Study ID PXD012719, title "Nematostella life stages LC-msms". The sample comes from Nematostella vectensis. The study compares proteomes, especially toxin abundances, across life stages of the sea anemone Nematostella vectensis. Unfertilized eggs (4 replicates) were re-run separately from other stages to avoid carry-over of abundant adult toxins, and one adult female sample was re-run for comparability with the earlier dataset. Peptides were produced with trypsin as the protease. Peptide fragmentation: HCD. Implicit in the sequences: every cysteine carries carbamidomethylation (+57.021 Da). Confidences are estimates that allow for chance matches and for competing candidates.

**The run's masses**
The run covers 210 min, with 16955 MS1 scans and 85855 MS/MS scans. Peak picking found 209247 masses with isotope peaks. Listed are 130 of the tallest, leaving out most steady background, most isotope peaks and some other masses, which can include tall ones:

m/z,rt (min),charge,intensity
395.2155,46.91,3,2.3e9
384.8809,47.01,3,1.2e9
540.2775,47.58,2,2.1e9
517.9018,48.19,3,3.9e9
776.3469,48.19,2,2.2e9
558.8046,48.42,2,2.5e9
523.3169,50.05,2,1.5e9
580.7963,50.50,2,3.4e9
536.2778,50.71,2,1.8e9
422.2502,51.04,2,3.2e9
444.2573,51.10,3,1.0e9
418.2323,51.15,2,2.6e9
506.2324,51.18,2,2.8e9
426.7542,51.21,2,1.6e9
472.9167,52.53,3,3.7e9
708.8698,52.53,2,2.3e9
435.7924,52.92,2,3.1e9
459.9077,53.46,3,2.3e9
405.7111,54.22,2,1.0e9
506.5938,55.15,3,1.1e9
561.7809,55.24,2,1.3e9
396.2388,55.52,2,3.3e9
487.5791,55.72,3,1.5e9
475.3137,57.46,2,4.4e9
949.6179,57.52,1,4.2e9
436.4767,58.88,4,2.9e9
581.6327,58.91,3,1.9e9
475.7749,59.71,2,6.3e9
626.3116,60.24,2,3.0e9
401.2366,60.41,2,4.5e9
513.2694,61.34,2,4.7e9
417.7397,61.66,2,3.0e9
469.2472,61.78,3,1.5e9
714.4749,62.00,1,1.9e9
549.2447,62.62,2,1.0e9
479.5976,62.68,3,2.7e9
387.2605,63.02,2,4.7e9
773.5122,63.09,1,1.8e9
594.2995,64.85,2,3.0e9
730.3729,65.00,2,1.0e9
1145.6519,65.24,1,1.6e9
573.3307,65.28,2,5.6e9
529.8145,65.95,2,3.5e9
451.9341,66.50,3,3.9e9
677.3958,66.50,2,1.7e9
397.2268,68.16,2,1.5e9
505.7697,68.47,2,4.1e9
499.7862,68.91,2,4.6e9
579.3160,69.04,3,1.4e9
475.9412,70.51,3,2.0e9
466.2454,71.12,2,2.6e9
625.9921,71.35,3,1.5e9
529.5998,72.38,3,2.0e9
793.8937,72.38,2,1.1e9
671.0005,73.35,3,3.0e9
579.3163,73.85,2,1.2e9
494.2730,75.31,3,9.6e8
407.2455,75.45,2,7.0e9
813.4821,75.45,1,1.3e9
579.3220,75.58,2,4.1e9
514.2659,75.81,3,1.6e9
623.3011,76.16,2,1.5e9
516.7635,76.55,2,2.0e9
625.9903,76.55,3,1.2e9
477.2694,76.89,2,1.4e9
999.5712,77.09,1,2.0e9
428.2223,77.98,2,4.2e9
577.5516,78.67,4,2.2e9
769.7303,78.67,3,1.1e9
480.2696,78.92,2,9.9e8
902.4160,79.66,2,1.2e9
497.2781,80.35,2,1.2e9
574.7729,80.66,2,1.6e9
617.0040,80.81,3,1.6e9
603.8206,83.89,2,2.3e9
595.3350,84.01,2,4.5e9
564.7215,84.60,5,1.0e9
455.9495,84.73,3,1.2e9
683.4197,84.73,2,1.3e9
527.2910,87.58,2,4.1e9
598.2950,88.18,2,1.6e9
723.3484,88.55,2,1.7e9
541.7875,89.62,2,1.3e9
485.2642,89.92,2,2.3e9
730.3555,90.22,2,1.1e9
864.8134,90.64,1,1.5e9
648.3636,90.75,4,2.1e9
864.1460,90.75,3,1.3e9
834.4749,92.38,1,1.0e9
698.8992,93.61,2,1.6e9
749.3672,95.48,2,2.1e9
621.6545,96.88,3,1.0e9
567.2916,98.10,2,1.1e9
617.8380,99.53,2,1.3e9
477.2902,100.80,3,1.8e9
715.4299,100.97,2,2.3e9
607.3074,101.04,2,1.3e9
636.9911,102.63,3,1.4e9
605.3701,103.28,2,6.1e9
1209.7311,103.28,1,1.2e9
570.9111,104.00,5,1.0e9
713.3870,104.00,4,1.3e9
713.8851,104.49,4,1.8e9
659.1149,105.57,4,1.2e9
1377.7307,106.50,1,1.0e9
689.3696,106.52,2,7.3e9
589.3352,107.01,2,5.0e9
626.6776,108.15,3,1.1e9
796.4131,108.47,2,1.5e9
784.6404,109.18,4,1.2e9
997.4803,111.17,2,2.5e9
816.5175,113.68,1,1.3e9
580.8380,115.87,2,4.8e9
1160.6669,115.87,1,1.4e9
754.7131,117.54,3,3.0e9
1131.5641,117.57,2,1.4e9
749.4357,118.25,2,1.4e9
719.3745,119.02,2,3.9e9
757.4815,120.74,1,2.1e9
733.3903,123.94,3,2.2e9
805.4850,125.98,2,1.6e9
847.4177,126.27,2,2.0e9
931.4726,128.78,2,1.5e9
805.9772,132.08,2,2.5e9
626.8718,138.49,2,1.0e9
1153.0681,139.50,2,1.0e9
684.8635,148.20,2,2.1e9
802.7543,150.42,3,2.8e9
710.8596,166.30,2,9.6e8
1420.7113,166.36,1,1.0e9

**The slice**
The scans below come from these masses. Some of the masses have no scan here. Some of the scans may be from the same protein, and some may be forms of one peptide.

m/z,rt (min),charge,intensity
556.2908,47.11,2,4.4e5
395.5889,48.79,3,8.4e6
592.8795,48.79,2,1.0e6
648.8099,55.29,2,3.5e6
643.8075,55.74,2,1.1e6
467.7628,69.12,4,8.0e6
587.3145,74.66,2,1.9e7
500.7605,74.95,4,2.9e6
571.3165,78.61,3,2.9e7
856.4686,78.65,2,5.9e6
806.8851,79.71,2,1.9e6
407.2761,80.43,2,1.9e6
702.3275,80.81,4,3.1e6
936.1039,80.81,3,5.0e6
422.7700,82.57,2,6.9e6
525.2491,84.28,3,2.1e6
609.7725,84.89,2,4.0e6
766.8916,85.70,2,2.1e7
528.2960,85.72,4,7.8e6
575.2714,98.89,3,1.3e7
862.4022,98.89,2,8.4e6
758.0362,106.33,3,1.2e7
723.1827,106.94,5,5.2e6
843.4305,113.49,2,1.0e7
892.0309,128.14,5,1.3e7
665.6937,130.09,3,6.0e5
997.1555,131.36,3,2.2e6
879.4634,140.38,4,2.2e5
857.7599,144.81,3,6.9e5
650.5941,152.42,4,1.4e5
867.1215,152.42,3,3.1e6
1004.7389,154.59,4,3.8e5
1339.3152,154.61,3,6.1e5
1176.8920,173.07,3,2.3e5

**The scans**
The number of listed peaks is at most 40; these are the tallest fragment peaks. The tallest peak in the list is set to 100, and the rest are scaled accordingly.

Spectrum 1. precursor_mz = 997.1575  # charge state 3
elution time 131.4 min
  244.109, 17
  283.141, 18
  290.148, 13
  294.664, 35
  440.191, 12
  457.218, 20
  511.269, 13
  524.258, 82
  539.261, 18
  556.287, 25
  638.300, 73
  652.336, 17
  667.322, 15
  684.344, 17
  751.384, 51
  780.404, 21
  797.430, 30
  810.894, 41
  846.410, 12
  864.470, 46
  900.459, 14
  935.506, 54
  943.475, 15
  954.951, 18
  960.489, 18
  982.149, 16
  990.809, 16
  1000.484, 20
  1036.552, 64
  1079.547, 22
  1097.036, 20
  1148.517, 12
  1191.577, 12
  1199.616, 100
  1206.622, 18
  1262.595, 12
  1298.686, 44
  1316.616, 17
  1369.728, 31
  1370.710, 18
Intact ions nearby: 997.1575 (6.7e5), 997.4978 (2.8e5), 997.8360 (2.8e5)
Proposed peptides:
* TRVPSFYLDILEIGNYWGCDEGARR at M+2 | 60%
Annotated peaks: 294.664 is y5^2+, 954.951 is y16^2+, 1079.547 is b9, 1191.577 is b20-H2O^2+, 990.809 is prec-NH3^3+

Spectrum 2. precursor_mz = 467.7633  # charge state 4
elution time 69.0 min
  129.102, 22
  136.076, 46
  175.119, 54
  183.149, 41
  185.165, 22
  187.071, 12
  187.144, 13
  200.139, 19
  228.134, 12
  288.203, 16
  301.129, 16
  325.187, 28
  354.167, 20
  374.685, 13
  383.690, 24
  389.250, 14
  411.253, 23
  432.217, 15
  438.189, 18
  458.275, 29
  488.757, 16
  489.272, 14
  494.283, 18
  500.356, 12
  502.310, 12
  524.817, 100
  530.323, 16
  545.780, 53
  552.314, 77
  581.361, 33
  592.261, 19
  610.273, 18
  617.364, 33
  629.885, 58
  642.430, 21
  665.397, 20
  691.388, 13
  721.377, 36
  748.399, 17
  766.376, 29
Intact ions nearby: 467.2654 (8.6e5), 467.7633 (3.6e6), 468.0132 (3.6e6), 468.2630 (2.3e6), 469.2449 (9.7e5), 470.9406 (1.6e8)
Proposed peptides:
* RYHHTAPINLLYTLR | 99%
Annotated peaks: 175.119 is y1, 288.203 is y2, 389.250 is y3, 552.314 is y4, 665.397 is y5, 766.376 is b6, 383.690 is b6^2+, 432.217 is b7^2+, 488.757 is b8^2+, 545.780 is b9^2+, 374.685 is b6-H2O^2+, 325.187 is int(PIN), 438.189 is int(YHH), 136.076 is imm(Y)

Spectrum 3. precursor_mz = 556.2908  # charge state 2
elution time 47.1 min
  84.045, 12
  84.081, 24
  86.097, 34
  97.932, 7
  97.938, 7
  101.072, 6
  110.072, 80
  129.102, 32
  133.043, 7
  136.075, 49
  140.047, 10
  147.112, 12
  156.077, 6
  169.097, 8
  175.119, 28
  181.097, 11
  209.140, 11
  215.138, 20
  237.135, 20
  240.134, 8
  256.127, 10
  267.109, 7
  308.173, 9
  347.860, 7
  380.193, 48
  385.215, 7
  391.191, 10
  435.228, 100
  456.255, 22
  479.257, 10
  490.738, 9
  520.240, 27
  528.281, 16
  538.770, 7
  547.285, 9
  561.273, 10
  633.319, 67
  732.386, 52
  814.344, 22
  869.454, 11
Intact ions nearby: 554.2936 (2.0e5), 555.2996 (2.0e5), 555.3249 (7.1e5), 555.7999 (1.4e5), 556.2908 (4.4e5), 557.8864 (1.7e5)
Proposed peptides:
* LEHVIESER | 99%
Annotated peaks: 175.119 is y1, 391.191 is y3, 520.240 is y4, 633.319 is y5, 732.386 is y6, 869.454 is y7, 435.228 is y7^2+, 380.193 is b3, 479.257 is b4, 240.134 is b4^2+, 490.738 is y8-H2O^2+, 215.138 is a2, 547.285 is prec-H2O^2+, 209.140 is int(HV-CO), 237.135 is int(HV), 267.109 is int(EH), 84.045 is imm(E-H2O), 86.097 is imm(L/I), 110.072 is imm(H)

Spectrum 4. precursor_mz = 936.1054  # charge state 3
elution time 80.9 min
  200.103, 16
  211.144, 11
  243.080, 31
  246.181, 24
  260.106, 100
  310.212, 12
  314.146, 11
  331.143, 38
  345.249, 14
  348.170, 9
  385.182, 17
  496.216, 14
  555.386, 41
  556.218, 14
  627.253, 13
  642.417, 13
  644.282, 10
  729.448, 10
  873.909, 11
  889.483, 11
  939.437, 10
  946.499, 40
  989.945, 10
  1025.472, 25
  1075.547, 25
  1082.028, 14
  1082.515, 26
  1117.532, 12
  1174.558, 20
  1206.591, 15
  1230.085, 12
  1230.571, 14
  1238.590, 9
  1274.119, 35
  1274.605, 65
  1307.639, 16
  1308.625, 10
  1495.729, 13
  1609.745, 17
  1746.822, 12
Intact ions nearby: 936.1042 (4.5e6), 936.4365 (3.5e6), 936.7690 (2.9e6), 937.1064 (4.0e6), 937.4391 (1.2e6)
Proposed peptides:
* MQAQNAIATMHNSTTMEGCSSPLVVK | 99%
Annotated peaks: 246.181 is y2, 345.249 is y3, 555.386 is y5, 642.417 is y6, 729.448 is y7, 889.483 is y8, 946.499 is y9, 1075.547 is y10, 1206.591 is y11, 1307.639 is y12, 1495.729 is y14, 1609.745 is y15, 1746.822 is y16, 873.909 is y16^2+, 939.437 is y17^2+, 989.945 is y18^2+, 1025.472 is y19^2+, 1082.028 is y20^2+, 1117.532 is y21^2+, 1174.558 is y22^2+, 1238.590 is y23^2+, 1274.119 is y24^2+, 260.106 is b2, 331.143 is b3, 644.282 is b6, 1230.085 is y23-NH3^2+, 243.080 is b2-NH3, 556.218 is b5-NH3, 627.253 is b6-NH3, 200.103 is int(QA), 211.144 is int(PL), 310.212 is int(PLV), 314.146 is int(AQN), 385.182 is int(AQNA)

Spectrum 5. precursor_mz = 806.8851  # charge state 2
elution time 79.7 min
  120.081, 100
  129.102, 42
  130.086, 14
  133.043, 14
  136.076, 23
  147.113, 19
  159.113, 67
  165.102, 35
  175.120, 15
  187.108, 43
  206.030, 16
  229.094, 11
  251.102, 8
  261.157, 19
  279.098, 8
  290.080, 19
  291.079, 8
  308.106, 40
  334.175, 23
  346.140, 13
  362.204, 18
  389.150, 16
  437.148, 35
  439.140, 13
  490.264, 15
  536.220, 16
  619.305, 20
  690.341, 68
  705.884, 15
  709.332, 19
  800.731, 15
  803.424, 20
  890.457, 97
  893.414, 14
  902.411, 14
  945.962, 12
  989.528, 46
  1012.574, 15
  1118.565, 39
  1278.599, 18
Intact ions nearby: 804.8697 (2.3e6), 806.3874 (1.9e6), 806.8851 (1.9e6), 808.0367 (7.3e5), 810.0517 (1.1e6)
Proposed peptides:
* SVFCEVSIAEQTNK at M+1 | 99%
Annotated peaks: 147.113 is y1, 261.157 is y2, 362.204 is y3, 490.264 is y4, 619.305 is y5, 690.341 is y6, 803.424 is y7, 890.457 is y8, 989.528 is y9, 1118.565 is y10, 1278.599 is y11, 187.108 is b2, 334.175 is b3, 129.102 is y1-H2O, 130.086 is y1-NH3, 159.113 is a2, 290.080 is int(CE), 308.106 is int(FC), 389.150 is int(CEV), 437.148 is int(FCE), 536.220 is int(VFCE), 120.081 is imm(F), 133.043 is imm(C(cam))

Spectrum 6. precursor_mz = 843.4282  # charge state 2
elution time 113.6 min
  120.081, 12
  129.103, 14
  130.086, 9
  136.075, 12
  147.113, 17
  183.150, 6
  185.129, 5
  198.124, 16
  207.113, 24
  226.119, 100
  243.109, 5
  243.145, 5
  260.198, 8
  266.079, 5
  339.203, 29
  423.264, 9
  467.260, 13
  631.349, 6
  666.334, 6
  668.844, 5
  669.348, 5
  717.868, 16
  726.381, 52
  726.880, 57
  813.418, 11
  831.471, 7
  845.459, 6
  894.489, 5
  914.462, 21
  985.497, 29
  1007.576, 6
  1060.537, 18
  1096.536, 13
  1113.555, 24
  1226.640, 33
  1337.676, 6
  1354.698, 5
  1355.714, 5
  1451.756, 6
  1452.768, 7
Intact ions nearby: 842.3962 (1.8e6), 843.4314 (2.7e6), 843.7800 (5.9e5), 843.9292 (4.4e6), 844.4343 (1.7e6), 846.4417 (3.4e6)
Proposed peptides:
* SFPQLQATFNEYIK | 99%
Annotated peaks: 147.113 is y1, 260.198 is y2, 423.264 is y3, 813.418 is y6, 914.462 is y7, 985.497 is y8, 1113.555 is y9, 1226.640 is y10, 1354.698 is y11, 1451.756 is y12, 726.381 is y12^2+, 129.103 is y1-H2O, 130.086 is y1-NH3, 1096.536 is y9-NH3, 1337.676 is y11-NH3, 668.844 is y11-H2O^2+, 669.348 is y11-NH3^2+, 717.868 is y12-NH3^2+, 207.113 is a2, 198.124 is int(PQ-CO), 226.119 is int(PQ), 339.203 is int(PQL), 467.260 is int(PQLQ), 120.081 is imm(F), 136.075 is imm(Y), 726.880 is y12^2+ isotope, 1452.768 is y12 isotope

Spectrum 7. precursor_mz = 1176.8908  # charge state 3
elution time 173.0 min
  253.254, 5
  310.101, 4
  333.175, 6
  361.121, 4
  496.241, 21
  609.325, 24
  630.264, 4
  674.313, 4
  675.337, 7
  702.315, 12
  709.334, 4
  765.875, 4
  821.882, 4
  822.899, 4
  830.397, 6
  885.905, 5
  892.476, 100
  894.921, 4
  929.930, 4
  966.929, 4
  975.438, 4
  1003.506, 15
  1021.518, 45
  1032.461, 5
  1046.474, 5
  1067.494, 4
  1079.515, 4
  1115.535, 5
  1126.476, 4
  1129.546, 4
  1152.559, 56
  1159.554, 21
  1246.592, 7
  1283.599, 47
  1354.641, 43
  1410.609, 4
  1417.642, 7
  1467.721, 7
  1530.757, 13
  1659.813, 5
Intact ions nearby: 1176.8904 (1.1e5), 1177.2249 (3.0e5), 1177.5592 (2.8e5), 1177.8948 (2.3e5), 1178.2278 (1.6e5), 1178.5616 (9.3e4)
Proposed peptides:
* DLMNDLKSELSGNLEECLLAMMEPSVLYDAK | 99%
Annotated peaks: 333.175 is y3, 496.241 is y4, 609.325 is y5, 892.476 is y8, 1021.518 is y9, 1152.559 is y10, 1283.599 is y11, 1354.641 is y12, 1467.721 is y13, 702.315 is b6, 830.397 is b7, 1046.474 is b9, 1159.554 is b10, 1246.592 is b11, 1417.642 is b13, 709.334 is b13^2+, 1530.757 is b14, 765.875 is b14^2+, 1659.813 is b15, 894.921 is b16^2+, 1003.506 is y9-H2O, 821.882 is b15-NH3^2+, 885.905 is b16-H2O^2+, 1079.515 is b19-NH3^2+, 674.313 is a6, 675.337 is int(PSVLYD)

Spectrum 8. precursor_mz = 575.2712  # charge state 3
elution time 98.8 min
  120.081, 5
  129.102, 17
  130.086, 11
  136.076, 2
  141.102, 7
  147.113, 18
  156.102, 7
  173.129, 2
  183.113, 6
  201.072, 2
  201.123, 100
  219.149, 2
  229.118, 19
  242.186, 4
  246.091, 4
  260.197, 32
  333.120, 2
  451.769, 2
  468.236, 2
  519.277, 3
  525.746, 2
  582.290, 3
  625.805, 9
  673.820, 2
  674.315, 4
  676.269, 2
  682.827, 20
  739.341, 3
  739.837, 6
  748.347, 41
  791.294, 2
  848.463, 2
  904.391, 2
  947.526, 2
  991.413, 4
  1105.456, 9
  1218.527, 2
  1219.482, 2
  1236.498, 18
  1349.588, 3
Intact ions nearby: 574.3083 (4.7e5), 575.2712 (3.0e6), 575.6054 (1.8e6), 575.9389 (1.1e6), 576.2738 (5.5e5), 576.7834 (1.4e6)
Proposed peptides:
* DIMNSIDREMSGDLK | 99%
Annotated peaks: 147.113 is y1, 260.197 is y2, 519.277 is y5, 468.236 is y8^2+, 525.746 is y9^2+, 582.290 is y10^2+, 625.805 is y11^2+, 682.827 is y12^2+, 748.347 is y13^2+, 229.118 is b2, 674.315 is b6, 1349.588 is b12, 129.102 is y1-H2O, 130.086 is y1-NH3, 242.186 is y2-H2O, 673.820 is y12-H2O^2+, 739.341 is y13-H2O^2+, 739.837 is y13-NH3^2+, 201.123 is a2, 246.091 is int(MN), 333.120 is int(MNS)

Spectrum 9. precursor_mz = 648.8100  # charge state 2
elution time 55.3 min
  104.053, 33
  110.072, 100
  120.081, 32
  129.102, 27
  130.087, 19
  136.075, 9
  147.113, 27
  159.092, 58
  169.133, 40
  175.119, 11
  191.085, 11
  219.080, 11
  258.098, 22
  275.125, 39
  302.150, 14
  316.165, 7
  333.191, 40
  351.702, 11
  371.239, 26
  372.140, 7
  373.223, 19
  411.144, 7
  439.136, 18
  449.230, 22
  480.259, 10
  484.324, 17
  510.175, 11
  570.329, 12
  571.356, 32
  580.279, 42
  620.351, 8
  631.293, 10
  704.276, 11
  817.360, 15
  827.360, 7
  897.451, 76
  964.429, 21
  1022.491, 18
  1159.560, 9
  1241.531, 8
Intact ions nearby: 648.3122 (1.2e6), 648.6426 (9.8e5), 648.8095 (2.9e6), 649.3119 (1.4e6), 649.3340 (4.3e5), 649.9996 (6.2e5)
Proposed peptides:
* HHDNAELFWK | 99%
Annotated peaks: 147.113 is y1, 333.191 is y2, 480.259 is y3, 1022.491 is y8, 1159.560 is y9, 580.279 is y9^2+, 275.125 is b2, 704.276 is b6, 817.360 is b7, 964.429 is b8, 129.102 is y1-H2O, 130.087 is y1-NH3, 316.165 is y2-NH3, 372.140 is b3-H2O, 110.072 is imm(H), 120.081 is imm(F), 159.092 is imm(W)

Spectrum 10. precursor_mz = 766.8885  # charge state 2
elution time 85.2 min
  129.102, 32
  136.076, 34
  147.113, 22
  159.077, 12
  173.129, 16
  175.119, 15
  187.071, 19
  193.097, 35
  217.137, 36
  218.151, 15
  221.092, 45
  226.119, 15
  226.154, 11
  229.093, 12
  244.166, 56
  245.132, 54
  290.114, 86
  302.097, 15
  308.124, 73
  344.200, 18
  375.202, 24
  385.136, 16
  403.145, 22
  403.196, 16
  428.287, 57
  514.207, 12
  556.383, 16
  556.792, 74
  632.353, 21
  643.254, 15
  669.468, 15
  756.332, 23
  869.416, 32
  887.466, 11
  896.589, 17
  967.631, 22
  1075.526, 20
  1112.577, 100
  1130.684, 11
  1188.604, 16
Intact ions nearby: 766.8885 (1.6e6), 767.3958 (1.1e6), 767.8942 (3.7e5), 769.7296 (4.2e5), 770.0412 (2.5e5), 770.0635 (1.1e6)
Proposed peptides:
* GYSIPQCQELLPK | 90%
Annotated peaks: 147.113 is y1, 244.166 is y2, 887.466 is y7, 1112.577 is y9, 556.792 is y9^2+, 221.092 is b2, 308.124 is b3, 129.102 is y1-H2O, 226.154 is y2-H2O, 290.114 is b3-H2O, 403.196 is b4-H2O, 193.097 is a2, 226.119 is int(PQ), 514.207 is int(PQCQ), 643.254 is int(PQCQE), 756.332 is int(PQCQEL), 136.076 is imm(Y)

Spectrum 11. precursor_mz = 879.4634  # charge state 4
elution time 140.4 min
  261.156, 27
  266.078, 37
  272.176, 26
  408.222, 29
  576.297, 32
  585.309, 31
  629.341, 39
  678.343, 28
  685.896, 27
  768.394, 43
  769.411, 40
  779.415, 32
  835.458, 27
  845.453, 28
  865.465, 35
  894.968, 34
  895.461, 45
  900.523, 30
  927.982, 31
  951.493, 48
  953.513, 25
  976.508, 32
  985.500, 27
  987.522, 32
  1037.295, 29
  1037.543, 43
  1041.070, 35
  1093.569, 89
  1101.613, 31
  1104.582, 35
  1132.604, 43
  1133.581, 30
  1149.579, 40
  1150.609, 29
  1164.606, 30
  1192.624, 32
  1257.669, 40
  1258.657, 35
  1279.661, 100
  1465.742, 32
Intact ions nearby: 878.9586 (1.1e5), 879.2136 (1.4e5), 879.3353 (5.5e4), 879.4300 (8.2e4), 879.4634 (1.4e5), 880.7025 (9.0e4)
Proposed peptides:
* ADGGKEPLPEGIFWLLMTGEIPTKQQVDNLSK at M+3 | 90%
Annotated peaks: 576.297 is y5, 1257.669 is y11, 629.341 is y11^2+, 685.896 is y12^2+, 894.968 is y16^2+, 951.493 is y17^2+, 768.394 is b8, 1164.606 is b12, 927.982 is b17^2+, 1093.569 is b30^3+

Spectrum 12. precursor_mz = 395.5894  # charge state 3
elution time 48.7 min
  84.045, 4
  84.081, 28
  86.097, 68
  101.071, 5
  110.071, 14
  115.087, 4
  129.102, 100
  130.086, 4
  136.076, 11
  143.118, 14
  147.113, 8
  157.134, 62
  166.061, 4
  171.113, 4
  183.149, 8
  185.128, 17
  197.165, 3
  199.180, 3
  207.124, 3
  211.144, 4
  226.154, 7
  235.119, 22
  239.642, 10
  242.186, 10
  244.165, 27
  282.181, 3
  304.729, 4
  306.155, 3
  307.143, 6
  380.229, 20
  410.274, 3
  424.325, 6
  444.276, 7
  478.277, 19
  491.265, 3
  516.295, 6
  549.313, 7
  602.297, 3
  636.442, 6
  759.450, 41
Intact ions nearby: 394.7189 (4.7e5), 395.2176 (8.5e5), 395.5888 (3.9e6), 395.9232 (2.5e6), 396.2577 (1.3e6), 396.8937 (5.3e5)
Proposed peptides:
* ALLKPLAPHPK | 99%
Annotated peaks: 147.113 is y1, 244.165 is y2, 478.277 is y4, 239.642 is y4^2+, 549.313 is y5, 759.450 is y7, 380.229 is y7^2+, 444.276 is y8^2+, 185.128 is b2, 636.442 is b6, 129.102 is y1-H2O, 130.086 is y1-NH3, 226.154 is y2-H2O, 157.134 is a2, 183.149 is int(PL-CO), 207.124 is int(PH-CO), 211.144 is int(PL), 235.119 is int(PH), 242.186 is int(LK), 282.181 is int(PLA), 306.155 is int(APH), 410.274 is int(KPLA), 516.295 is int(PLAPH), 84.081 is imm(K-NH3), 86.097 is imm(L/I), 110.071 is imm(H)

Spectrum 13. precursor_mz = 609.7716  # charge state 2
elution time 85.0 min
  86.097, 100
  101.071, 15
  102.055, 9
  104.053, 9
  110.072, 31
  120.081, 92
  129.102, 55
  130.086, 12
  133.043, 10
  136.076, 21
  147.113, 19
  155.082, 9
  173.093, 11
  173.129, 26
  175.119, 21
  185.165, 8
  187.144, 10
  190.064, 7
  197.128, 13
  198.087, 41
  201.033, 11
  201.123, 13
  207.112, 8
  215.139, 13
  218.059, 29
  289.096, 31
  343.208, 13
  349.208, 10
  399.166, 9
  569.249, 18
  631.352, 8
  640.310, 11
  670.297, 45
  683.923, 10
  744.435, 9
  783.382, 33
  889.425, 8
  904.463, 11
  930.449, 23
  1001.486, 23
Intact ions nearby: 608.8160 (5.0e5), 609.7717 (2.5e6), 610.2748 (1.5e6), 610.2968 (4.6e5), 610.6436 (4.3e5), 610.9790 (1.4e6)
Proposed peptides:
* GCAFLTFCSR | 99%
Annotated peaks: 175.119 is y1, 569.249 is y4, 670.297 is y5, 783.382 is y6, 930.449 is y7, 1001.486 is y8, 218.059 is b2, 289.096 is b3, 190.064 is a2, 187.144 is int(LT-CO), 197.128 is int(LT-H2O), 215.139 is int(LT), 86.097 is imm(L/I), 120.081 is imm(F), 133.043 is imm(C(cam))

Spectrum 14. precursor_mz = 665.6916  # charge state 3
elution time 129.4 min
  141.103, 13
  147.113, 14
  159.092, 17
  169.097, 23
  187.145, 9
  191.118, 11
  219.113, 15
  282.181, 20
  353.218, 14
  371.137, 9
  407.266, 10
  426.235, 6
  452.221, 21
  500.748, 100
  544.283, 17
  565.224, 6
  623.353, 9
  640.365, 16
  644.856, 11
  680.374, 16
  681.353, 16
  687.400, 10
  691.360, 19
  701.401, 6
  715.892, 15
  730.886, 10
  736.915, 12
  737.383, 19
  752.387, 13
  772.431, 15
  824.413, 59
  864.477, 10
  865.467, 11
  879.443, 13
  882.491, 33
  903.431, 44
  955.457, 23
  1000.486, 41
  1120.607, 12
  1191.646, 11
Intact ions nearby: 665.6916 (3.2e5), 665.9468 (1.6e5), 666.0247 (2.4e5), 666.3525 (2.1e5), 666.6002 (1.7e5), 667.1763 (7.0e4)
Proposed peptides:
* LPTLNTIEIPPDFPNWK | 90%
Annotated peaks: 147.113 is y1, 544.283 is y4, 691.360 is y5, 903.431 is y7, 452.221 is y7^2+, 1000.486 is y8, 500.748 is y8^2+, 640.365 is b6, 882.491 is b8, 407.266 is b4-H2O, 864.477 is b8-H2O, 865.467 is b8-NH3, 426.235 is int(PTLN), 159.092 is imm(W)

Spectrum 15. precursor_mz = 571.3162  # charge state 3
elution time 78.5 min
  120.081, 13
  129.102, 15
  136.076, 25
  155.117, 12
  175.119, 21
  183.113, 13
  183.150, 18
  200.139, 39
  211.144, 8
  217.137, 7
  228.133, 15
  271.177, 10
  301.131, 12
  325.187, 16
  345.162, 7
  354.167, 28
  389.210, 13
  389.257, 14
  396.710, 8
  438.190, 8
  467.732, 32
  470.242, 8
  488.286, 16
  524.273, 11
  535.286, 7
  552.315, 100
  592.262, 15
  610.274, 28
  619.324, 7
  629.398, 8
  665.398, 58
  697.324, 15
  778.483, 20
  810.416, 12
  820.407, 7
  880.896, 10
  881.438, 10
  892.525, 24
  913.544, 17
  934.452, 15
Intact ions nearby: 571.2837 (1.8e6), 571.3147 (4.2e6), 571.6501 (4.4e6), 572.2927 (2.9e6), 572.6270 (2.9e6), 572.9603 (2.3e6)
Compared with scan 2, this peptide measures about 156.10 Da lighter. The peaks in common include that scan's y1, y4 and y5. Shifted by that mass, divided by the ion's charge: scan 2's b6 to 610.274 (b5 here), b7^2+ to 354.167 (b6^2+ here), b9^2+ to 467.732 (b8^2+ here).
Proposed peptides:
* YHHTAPINLLYTLR | 99%
Annotated peaks: 175.119 is y1, 552.315 is y4, 665.398 is y5, 778.483 is y6, 892.525 is y7, 301.131 is b2, 438.190 is b3, 610.274 is b5, 354.167 is b6^2+, 820.407 is b7, 934.452 is b8, 467.732 is b8^2+, 524.273 is b9^2+, 271.177 is y2-NH3, 535.286 is y4-NH3, 592.262 is b5-H2O, 345.162 is b6-H2O^2+, 183.150 is int(PI-CO), 200.139 is int(IN-CO), 211.144 is int(PI), 228.133 is int(IN), 325.187 is int(PIN), 136.076 is imm(Y)

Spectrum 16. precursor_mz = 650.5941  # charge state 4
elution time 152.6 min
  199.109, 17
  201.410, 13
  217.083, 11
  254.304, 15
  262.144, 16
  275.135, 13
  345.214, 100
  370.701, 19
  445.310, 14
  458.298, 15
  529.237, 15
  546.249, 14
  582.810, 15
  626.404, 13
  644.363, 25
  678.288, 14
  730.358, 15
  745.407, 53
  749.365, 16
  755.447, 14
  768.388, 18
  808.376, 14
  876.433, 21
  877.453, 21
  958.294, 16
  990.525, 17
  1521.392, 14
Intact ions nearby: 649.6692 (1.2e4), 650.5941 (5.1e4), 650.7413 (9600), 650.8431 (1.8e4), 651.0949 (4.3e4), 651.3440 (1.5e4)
Proposed peptides:
* ADGGKEPLPEGIFWLLMTGEIPTK | 90%
Annotated peaks: 345.214 is y3, 458.298 is y4, 644.363 is y6, 745.407 is y7, 768.388 is b8, 749.365 is b14^2+, 199.109 is int(PT), 730.358 is int(PEGIFW)

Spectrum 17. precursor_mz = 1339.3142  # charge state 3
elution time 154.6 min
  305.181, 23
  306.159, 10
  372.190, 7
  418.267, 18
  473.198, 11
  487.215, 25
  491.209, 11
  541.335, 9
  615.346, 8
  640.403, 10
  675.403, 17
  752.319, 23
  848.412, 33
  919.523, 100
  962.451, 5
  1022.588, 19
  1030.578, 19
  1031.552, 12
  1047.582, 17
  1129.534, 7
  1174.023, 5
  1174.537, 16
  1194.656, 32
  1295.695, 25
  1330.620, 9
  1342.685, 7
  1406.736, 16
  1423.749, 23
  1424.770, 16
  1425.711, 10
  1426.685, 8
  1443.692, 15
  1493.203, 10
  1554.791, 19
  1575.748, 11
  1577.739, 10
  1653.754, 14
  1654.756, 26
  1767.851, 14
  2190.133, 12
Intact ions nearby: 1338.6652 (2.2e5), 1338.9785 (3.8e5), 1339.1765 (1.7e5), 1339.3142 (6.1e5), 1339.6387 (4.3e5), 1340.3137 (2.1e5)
Proposed peptides:
* EGPDGSNLFIYHLPQEFTDADLMQTFQPFGTVISAK at M+2 | 90%
Annotated peaks: 305.181 is y3, 418.267 is y4, 675.403 is y7, 919.523 is y9, 1047.582 is y10, 1194.656 is y11, 1295.695 is y12, 1423.749 is y13, 1554.791 is y14, 1342.685 is y24^2+, 1330.620 is b12, 1443.692 is b13, 1174.023 is b21^2+, 1406.736 is y13-NH3, 752.319 is b8-H2O, 1426.685 is b13-NH3, 372.190 is int(GSNL), 615.346 is int(PFGTVI)

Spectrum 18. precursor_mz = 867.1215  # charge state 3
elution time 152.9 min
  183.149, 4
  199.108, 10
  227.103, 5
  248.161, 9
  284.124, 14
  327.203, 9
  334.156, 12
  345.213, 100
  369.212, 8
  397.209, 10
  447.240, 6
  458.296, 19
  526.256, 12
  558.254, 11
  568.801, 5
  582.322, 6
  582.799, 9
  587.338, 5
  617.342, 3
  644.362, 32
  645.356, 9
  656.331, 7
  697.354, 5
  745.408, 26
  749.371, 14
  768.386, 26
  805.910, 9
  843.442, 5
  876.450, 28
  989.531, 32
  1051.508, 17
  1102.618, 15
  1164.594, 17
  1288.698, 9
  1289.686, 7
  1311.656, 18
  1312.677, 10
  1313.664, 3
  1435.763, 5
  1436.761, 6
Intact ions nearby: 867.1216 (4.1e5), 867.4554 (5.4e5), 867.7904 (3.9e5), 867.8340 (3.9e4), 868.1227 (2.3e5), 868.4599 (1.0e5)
The same neutral mass as scan 16, at another charge and at about the same time. The peaks in common include that scan's b8, b14^2+, y3, y4, y6 and y7.
Proposed peptides:
* ADGGKEPLPEGIFWLLMTGEIPTK | 99%
Annotated peaks: 248.161 is y2, 345.213 is y3, 458.296 is y4, 587.338 is y5, 644.362 is y6, 745.408 is y7, 876.450 is y8, 989.531 is y9, 1102.618 is y10, 1288.698 is y11, 1435.763 is y12, 843.442 is y23^3+, 558.254 is b6, 768.386 is b8, 1051.508 is b11, 526.256 is b11^2+, 1164.594 is b12, 582.799 is b12^2+, 1311.656 is b13, 656.331 is b13^2+, 749.371 is b14^2+, 805.910 is b15^2+, 327.203 is y3-H2O, 199.108 is int(PT), 227.103 is int(EP), 284.124 is int(PEG), 334.156 is int(FW), 397.209 is int(LPEG), 447.240 is int(IFW), 1436.761 is y12 isotope

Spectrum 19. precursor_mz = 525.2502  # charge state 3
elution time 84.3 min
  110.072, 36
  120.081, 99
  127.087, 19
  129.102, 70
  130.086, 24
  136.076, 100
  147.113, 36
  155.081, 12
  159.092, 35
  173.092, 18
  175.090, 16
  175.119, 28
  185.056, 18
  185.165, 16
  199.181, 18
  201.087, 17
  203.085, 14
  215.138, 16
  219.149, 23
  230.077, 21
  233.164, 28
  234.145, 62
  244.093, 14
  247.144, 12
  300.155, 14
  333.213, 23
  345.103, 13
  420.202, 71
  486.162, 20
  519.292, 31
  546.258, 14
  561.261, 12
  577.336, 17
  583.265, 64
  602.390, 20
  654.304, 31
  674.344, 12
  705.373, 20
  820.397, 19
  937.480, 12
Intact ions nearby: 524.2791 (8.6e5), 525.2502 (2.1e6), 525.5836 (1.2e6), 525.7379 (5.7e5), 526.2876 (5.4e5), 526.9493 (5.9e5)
Proposed peptides:
* LGEYTIDQAYGGMR | 90%
Annotated peaks: 175.119 is y1, 420.202 is y4, 583.265 is y5, 654.304 is y6, 300.155 is b3, 546.258 is b5-H2O, 136.076 is imm(Y)

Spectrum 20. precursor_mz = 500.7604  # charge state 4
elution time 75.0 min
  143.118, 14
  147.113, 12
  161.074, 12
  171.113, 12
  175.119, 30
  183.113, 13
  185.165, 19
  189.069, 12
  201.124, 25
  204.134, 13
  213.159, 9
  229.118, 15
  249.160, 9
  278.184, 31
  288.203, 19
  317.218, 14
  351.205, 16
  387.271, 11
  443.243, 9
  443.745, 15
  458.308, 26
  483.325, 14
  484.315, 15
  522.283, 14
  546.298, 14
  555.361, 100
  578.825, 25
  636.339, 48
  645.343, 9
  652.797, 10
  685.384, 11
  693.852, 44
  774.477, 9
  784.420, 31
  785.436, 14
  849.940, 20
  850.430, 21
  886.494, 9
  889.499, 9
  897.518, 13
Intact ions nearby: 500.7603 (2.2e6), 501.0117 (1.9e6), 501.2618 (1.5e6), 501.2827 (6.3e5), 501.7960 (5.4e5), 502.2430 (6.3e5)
Proposed peptides:
* IGMMGFNSHKENVPAVLR | 99%
Annotated peaks: 175.119 is y1, 288.203 is y2, 387.271 is y3, 458.308 is y4, 555.361 is y5, 278.184 is y5^2+, 897.518 is y8, 784.420 is y14^2+, 849.940 is y15^2+, 171.113 is b2, 143.118 is a2, 161.074 is int(GM-CO), 185.165 is int(VL-CO), 189.069 is int(GM), 213.159 is int(VL)

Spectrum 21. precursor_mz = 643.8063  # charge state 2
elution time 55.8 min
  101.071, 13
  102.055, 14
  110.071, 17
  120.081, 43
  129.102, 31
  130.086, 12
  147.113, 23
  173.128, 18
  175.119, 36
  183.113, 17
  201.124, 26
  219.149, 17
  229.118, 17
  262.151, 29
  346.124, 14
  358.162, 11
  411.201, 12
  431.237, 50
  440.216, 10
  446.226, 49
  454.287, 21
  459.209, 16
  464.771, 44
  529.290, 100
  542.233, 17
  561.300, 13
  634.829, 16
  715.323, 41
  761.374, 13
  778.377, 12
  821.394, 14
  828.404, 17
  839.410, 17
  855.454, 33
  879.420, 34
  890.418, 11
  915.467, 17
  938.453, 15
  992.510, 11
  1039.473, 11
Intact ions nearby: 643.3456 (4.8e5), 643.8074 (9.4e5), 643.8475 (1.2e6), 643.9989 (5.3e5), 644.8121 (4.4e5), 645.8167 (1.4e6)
Proposed peptides:
* LSEELGPDPSDK | 99%
Annotated peaks: 147.113 is y1, 446.226 is y4, 715.323 is y7, 358.162 is y7^2+, 828.404 is y8, 201.124 is b2, 459.209 is b4, 938.453 is b9, 129.102 is y1-H2O, 130.086 is y1-NH3, 183.113 is b2-H2O, 173.128 is a2, 346.124 is int(SEE), 102.055 is imm(E)

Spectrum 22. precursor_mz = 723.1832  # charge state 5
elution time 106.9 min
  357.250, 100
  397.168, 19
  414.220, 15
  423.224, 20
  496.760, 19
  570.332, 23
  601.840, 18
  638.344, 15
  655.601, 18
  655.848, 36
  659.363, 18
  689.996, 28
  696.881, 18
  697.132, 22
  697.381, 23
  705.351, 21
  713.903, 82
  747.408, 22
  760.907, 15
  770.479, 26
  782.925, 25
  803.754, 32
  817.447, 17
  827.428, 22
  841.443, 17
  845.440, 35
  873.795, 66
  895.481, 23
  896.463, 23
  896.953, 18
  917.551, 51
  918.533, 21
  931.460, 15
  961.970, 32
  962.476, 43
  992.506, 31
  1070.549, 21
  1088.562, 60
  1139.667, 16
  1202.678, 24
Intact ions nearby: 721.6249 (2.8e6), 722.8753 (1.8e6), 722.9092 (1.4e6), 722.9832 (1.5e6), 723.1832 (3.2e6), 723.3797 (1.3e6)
Proposed peptides:
* AHLHLSWFPLSDQASDLKAPQEPHASVAALFVK at M+1 | 90%
Annotated peaks: 1139.667 is y11, 570.332 is y11^2+, 747.408 is y14^2+, 782.925 is y15^2+, 803.754 is y23^3+, 841.443 is y24^3+, 873.795 is y25^3+, 659.363 is b6, 845.440 is b7, 423.224 is b7^2+, 992.506 is b8, 496.760 is b8^2+, 827.428 is b7-H2O, 414.220 is b7-H2O^2+, 817.447 is a7

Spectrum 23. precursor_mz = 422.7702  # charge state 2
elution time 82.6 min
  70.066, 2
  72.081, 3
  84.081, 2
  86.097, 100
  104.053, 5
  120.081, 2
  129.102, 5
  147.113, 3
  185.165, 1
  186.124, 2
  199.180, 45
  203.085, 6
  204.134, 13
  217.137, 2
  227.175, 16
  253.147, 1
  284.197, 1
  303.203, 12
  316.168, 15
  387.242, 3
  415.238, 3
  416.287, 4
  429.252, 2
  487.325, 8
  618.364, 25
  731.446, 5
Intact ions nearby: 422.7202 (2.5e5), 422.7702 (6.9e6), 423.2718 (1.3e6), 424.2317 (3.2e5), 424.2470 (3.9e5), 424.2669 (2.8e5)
Proposed peptides:
* LLMALVGK | 99%
Annotated peaks: 147.113 is y1, 204.134 is y2, 303.203 is y3, 416.287 is y4, 487.325 is y5, 618.364 is y6, 731.446 is y7, 227.175 is b2, 429.252 is b4, 129.102 is y1-H2O, 186.124 is y2-H2O, 199.180 is a2, 203.085 is int(MA), 284.197 is int(ALV), 316.168 is int(LMA), 415.238 is int(MALV), 72.081 is imm(V), 84.081 is imm(K-NH3), 86.097 is imm(L/I), 104.053 is imm(M)

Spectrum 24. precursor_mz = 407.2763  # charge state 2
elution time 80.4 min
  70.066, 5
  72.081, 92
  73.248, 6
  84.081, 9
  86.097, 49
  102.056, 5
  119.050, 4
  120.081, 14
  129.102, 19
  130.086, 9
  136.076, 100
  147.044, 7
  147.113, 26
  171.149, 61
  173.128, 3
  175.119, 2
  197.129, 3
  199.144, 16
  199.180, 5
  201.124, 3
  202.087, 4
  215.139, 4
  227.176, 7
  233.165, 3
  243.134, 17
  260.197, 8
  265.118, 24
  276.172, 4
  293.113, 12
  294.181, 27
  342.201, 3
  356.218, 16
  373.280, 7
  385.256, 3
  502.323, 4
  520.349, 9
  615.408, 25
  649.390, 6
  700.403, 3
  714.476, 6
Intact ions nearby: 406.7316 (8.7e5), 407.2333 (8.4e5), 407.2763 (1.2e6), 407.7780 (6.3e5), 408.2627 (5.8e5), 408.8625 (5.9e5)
Proposed peptides:
* VVLEILK | 95%
Annotated peaks: 147.113 is y1, 260.197 is y2, 373.280 is y3, 502.323 is y4, 615.408 is y5, 714.476 is y6, 199.144 is b2, 129.102 is y1-H2O, 130.086 is y1-NH3, 171.149 is a2, 199.180 is int(IL-CO), 215.139 is int(LE-CO), 227.176 is int(IL), 243.134 is int(LE), 342.201 is int(VLE), 356.218 is int(LEI), 72.081 is imm(V), 84.081 is imm(K-NH3), 86.097 is imm(L/I), 102.056 is imm(E)

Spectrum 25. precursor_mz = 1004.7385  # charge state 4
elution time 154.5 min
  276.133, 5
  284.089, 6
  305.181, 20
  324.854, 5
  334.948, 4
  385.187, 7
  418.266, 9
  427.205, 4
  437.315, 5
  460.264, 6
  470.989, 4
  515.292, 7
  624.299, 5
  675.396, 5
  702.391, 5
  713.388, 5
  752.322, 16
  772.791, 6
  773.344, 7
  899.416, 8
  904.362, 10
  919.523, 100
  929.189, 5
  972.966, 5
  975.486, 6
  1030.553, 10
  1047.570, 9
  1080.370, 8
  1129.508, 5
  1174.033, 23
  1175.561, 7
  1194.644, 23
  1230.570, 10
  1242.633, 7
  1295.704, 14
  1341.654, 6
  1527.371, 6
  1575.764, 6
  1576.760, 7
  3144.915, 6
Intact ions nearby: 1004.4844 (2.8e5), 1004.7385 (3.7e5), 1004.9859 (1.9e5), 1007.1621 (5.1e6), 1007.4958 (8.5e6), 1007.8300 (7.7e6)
Proposed peptides:
* EGPDGSNLFIYHLPQEFTDADLMQTFQPFGTVISAK at M+2 | 90%
Annotated peaks: 305.181 is y3, 418.266 is y4, 675.396 is y7, 919.523 is y9, 460.264 is y9^2+, 1047.570 is y10, 1194.644 is y11, 1295.704 is y12, 899.416 is b16^2+, 972.966 is b17^2+, 1174.033 is b21^2+, 1230.570 is b22^2+, 1030.553 is y10-NH3, 515.292 is y10-H2O^2+, 752.322 is b8-H2O, 276.133 is int(FQ)

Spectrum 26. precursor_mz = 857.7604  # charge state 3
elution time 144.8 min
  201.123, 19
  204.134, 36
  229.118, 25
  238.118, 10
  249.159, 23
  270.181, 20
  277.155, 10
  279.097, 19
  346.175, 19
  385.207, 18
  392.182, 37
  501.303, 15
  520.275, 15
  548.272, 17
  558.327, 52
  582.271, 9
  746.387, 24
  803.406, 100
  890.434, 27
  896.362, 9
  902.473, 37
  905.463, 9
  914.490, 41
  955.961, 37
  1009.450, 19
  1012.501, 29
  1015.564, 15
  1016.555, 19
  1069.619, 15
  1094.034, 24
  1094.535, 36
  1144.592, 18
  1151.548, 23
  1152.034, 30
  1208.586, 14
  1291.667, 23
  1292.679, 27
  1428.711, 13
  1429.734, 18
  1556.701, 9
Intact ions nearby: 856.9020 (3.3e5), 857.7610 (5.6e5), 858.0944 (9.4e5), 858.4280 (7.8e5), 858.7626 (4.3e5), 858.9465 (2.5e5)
Proposed peptides:
* GVLDYLMSTYHFEIVGGMGPTVGK | 99%
Annotated peaks: 204.134 is y2, 501.303 is y5, 558.327 is y6, 746.387 is y8, 803.406 is y9, 902.473 is y10, 1015.564 is y11, 1144.592 is y12, 1291.667 is y13, 1428.711 is y14, 890.434 is y17^2+, 955.961 is y18^2+, 1012.501 is y19^2+, 1094.034 is y20^2+, 1151.548 is y21^2+, 270.181 is b3, 385.207 is b4, 548.272 is b5, 1556.701 is b13, 520.275 is a5, 201.123 is int(TV), 229.118 is int(LD), 249.159 is int(YL-CO), 277.155 is int(YL), 279.097 is int(DY), 392.182 is int(LDY), 1094.535 is y20^2+ isotope, 1292.679 is y13 isotope

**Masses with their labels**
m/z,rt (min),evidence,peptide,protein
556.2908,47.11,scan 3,LEHVIESER,Activator 1 subunit 5 (A7S523)
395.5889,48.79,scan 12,ALLKPLAPHPK,Alanine--glyoxylate aminotransferase (A7SBV0)
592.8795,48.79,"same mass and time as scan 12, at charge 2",ALLKPLAPHPK,Alanine--glyoxylate aminotransferase (A7SBV0)
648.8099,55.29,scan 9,HHDNAELFWK,Alanine--glyoxylate aminotransferase (A7SBV0)
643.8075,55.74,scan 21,LSEELGPDPSDK,Citrate synthase (A7RI62)
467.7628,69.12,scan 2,RYHHTAPINLLYTLR,Alanine--glyoxylate aminotransferase (A7SBV0)
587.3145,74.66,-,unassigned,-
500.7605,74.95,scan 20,IGMMGFNSHKENVPAVLR,Alanine--glyoxylate aminotransferase (A7SBV0)
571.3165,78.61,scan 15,YHHTAPINLLYTLR,Alanine--glyoxylate aminotransferase (A7SBV0)
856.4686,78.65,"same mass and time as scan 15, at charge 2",YHHTAPINLLYTLR,Alanine--glyoxylate aminotransferase (A7SBV0)
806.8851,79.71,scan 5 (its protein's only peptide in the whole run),SVFCEVSIAEQTNK at M+1,Uncharacterized protein (A7RQE8) (rests on one peptide)
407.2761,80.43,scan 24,VVLEILK,Translation initiation factor eIF2B subunit alpha (A7SMK4)
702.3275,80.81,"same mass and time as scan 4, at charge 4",MQAQNAIATMHNSTTMEGCSSPLVVK,RRM domain-containing protein (A7T0E1)
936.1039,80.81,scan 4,MQAQNAIATMHNSTTMEGCSSPLVVK,RRM domain-containing protein (A7T0E1)
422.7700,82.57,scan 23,LLMALVGK,Annexin (A7T6G0)
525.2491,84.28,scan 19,LGEYTIDQAYGGMR,Citrate synthase (A7RI62)
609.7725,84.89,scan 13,GCAFLTFCSR,RRM domain-containing protein (A7T0E1)
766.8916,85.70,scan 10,GYSIPQCQELLPK,Citrate synthase (A7RI62)
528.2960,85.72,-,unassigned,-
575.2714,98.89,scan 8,DIMNSIDREMSGDLK,Annexin (A7T6G0)
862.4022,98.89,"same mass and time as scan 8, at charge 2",DIMNSIDREMSGDLK,Annexin (A7T6G0)
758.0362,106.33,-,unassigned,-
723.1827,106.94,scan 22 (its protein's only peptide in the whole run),AHLHLSWFPLSDQASDLKAPQEPHASVAALFVK at M+1,Uncharacterized protein (A7RQE8) (rests on one peptide)
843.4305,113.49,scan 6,SFPQLQATFNEYIK,Annexin (A7T6G0)
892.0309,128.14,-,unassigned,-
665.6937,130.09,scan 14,LPTLNTIEIPPDFPNWK,Alanine--glyoxylate aminotransferase (A7SBV0)
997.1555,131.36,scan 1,TRVPSFYLDILEIGNYWGCDEGARR at M+2 (uncertain),"Alanine--glyoxylate aminotransferase (A7SBV0), if the peptide is right"
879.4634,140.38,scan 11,ADGGKEPLPEGIFWLLMTGEIPTKQQVDNLSK at M+3,Citrate synthase (A7RI62)
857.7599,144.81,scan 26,GVLDYLMSTYHFEIVGGMGPTVGK,Alanine--glyoxylate aminotransferase (A7SBV0)
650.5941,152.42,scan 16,ADGGKEPLPEGIFWLLMTGEIPTK,Citrate synthase (A7RI62)
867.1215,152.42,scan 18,ADGGKEPLPEGIFWLLMTGEIPTK,Citrate synthase (A7RI62)
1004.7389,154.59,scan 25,EGPDGSNLFIYHLPQEFTDADLMQTFQPFGTVISAK at M+2,a variant or close relative of RRM domain-containing protein (A7T0E1)
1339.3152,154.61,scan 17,EGPDGSNLFIYHLPQEFTDADLMQTFQPFGTVISAK at M+2,a variant or close relative of RRM domain-containing protein (A7T0E1)
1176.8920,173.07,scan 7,DLMNDLKSELSGNLEECLLAMMEPSVLYDAK,Annexin (A7T6G0)

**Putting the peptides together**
- Scans 2, 9, 12, 14, 15, 20 and 26: 7 peptides of Alanine--glyoxylate aminotransferase (NEMVEDRAFT_v1g112567, A7SBV0). These scans cover residues 12-22, 258-272, 290-299, 317-357 and 361-378 of its 393 residues. Scan 1 may belong here too.
- Scans 4, 13, 17 and 25: 3 peptides of RRM domain-containing protein (NEMVEDRAFT_v1g140278, A7T0E1) or of its close relatives.
- Scans 5 and 22: 2 peptides of Uncharacterized protein (NEMVEDRAFT_v1g239955, A7RQE8). These scans cover residues 408-440 and 458-471 of its 767 residues.
- Scans 6, 7, 8 and 23: 4 peptides of Annexin (NEMVEDRAFT_v1g195888, A7T6G0). These scans cover residues 37-67, 175-188, 193-207 and 284-291 of its 292 residues.
- Scans 10, 11, 16, 18, 19 and 21: 5 peptides of Citrate synthase (NEMVEDRAFT_v1g82156, A7RI62). These scans cover residues 29-42, 64-108 and 283-294 of its 431 residues.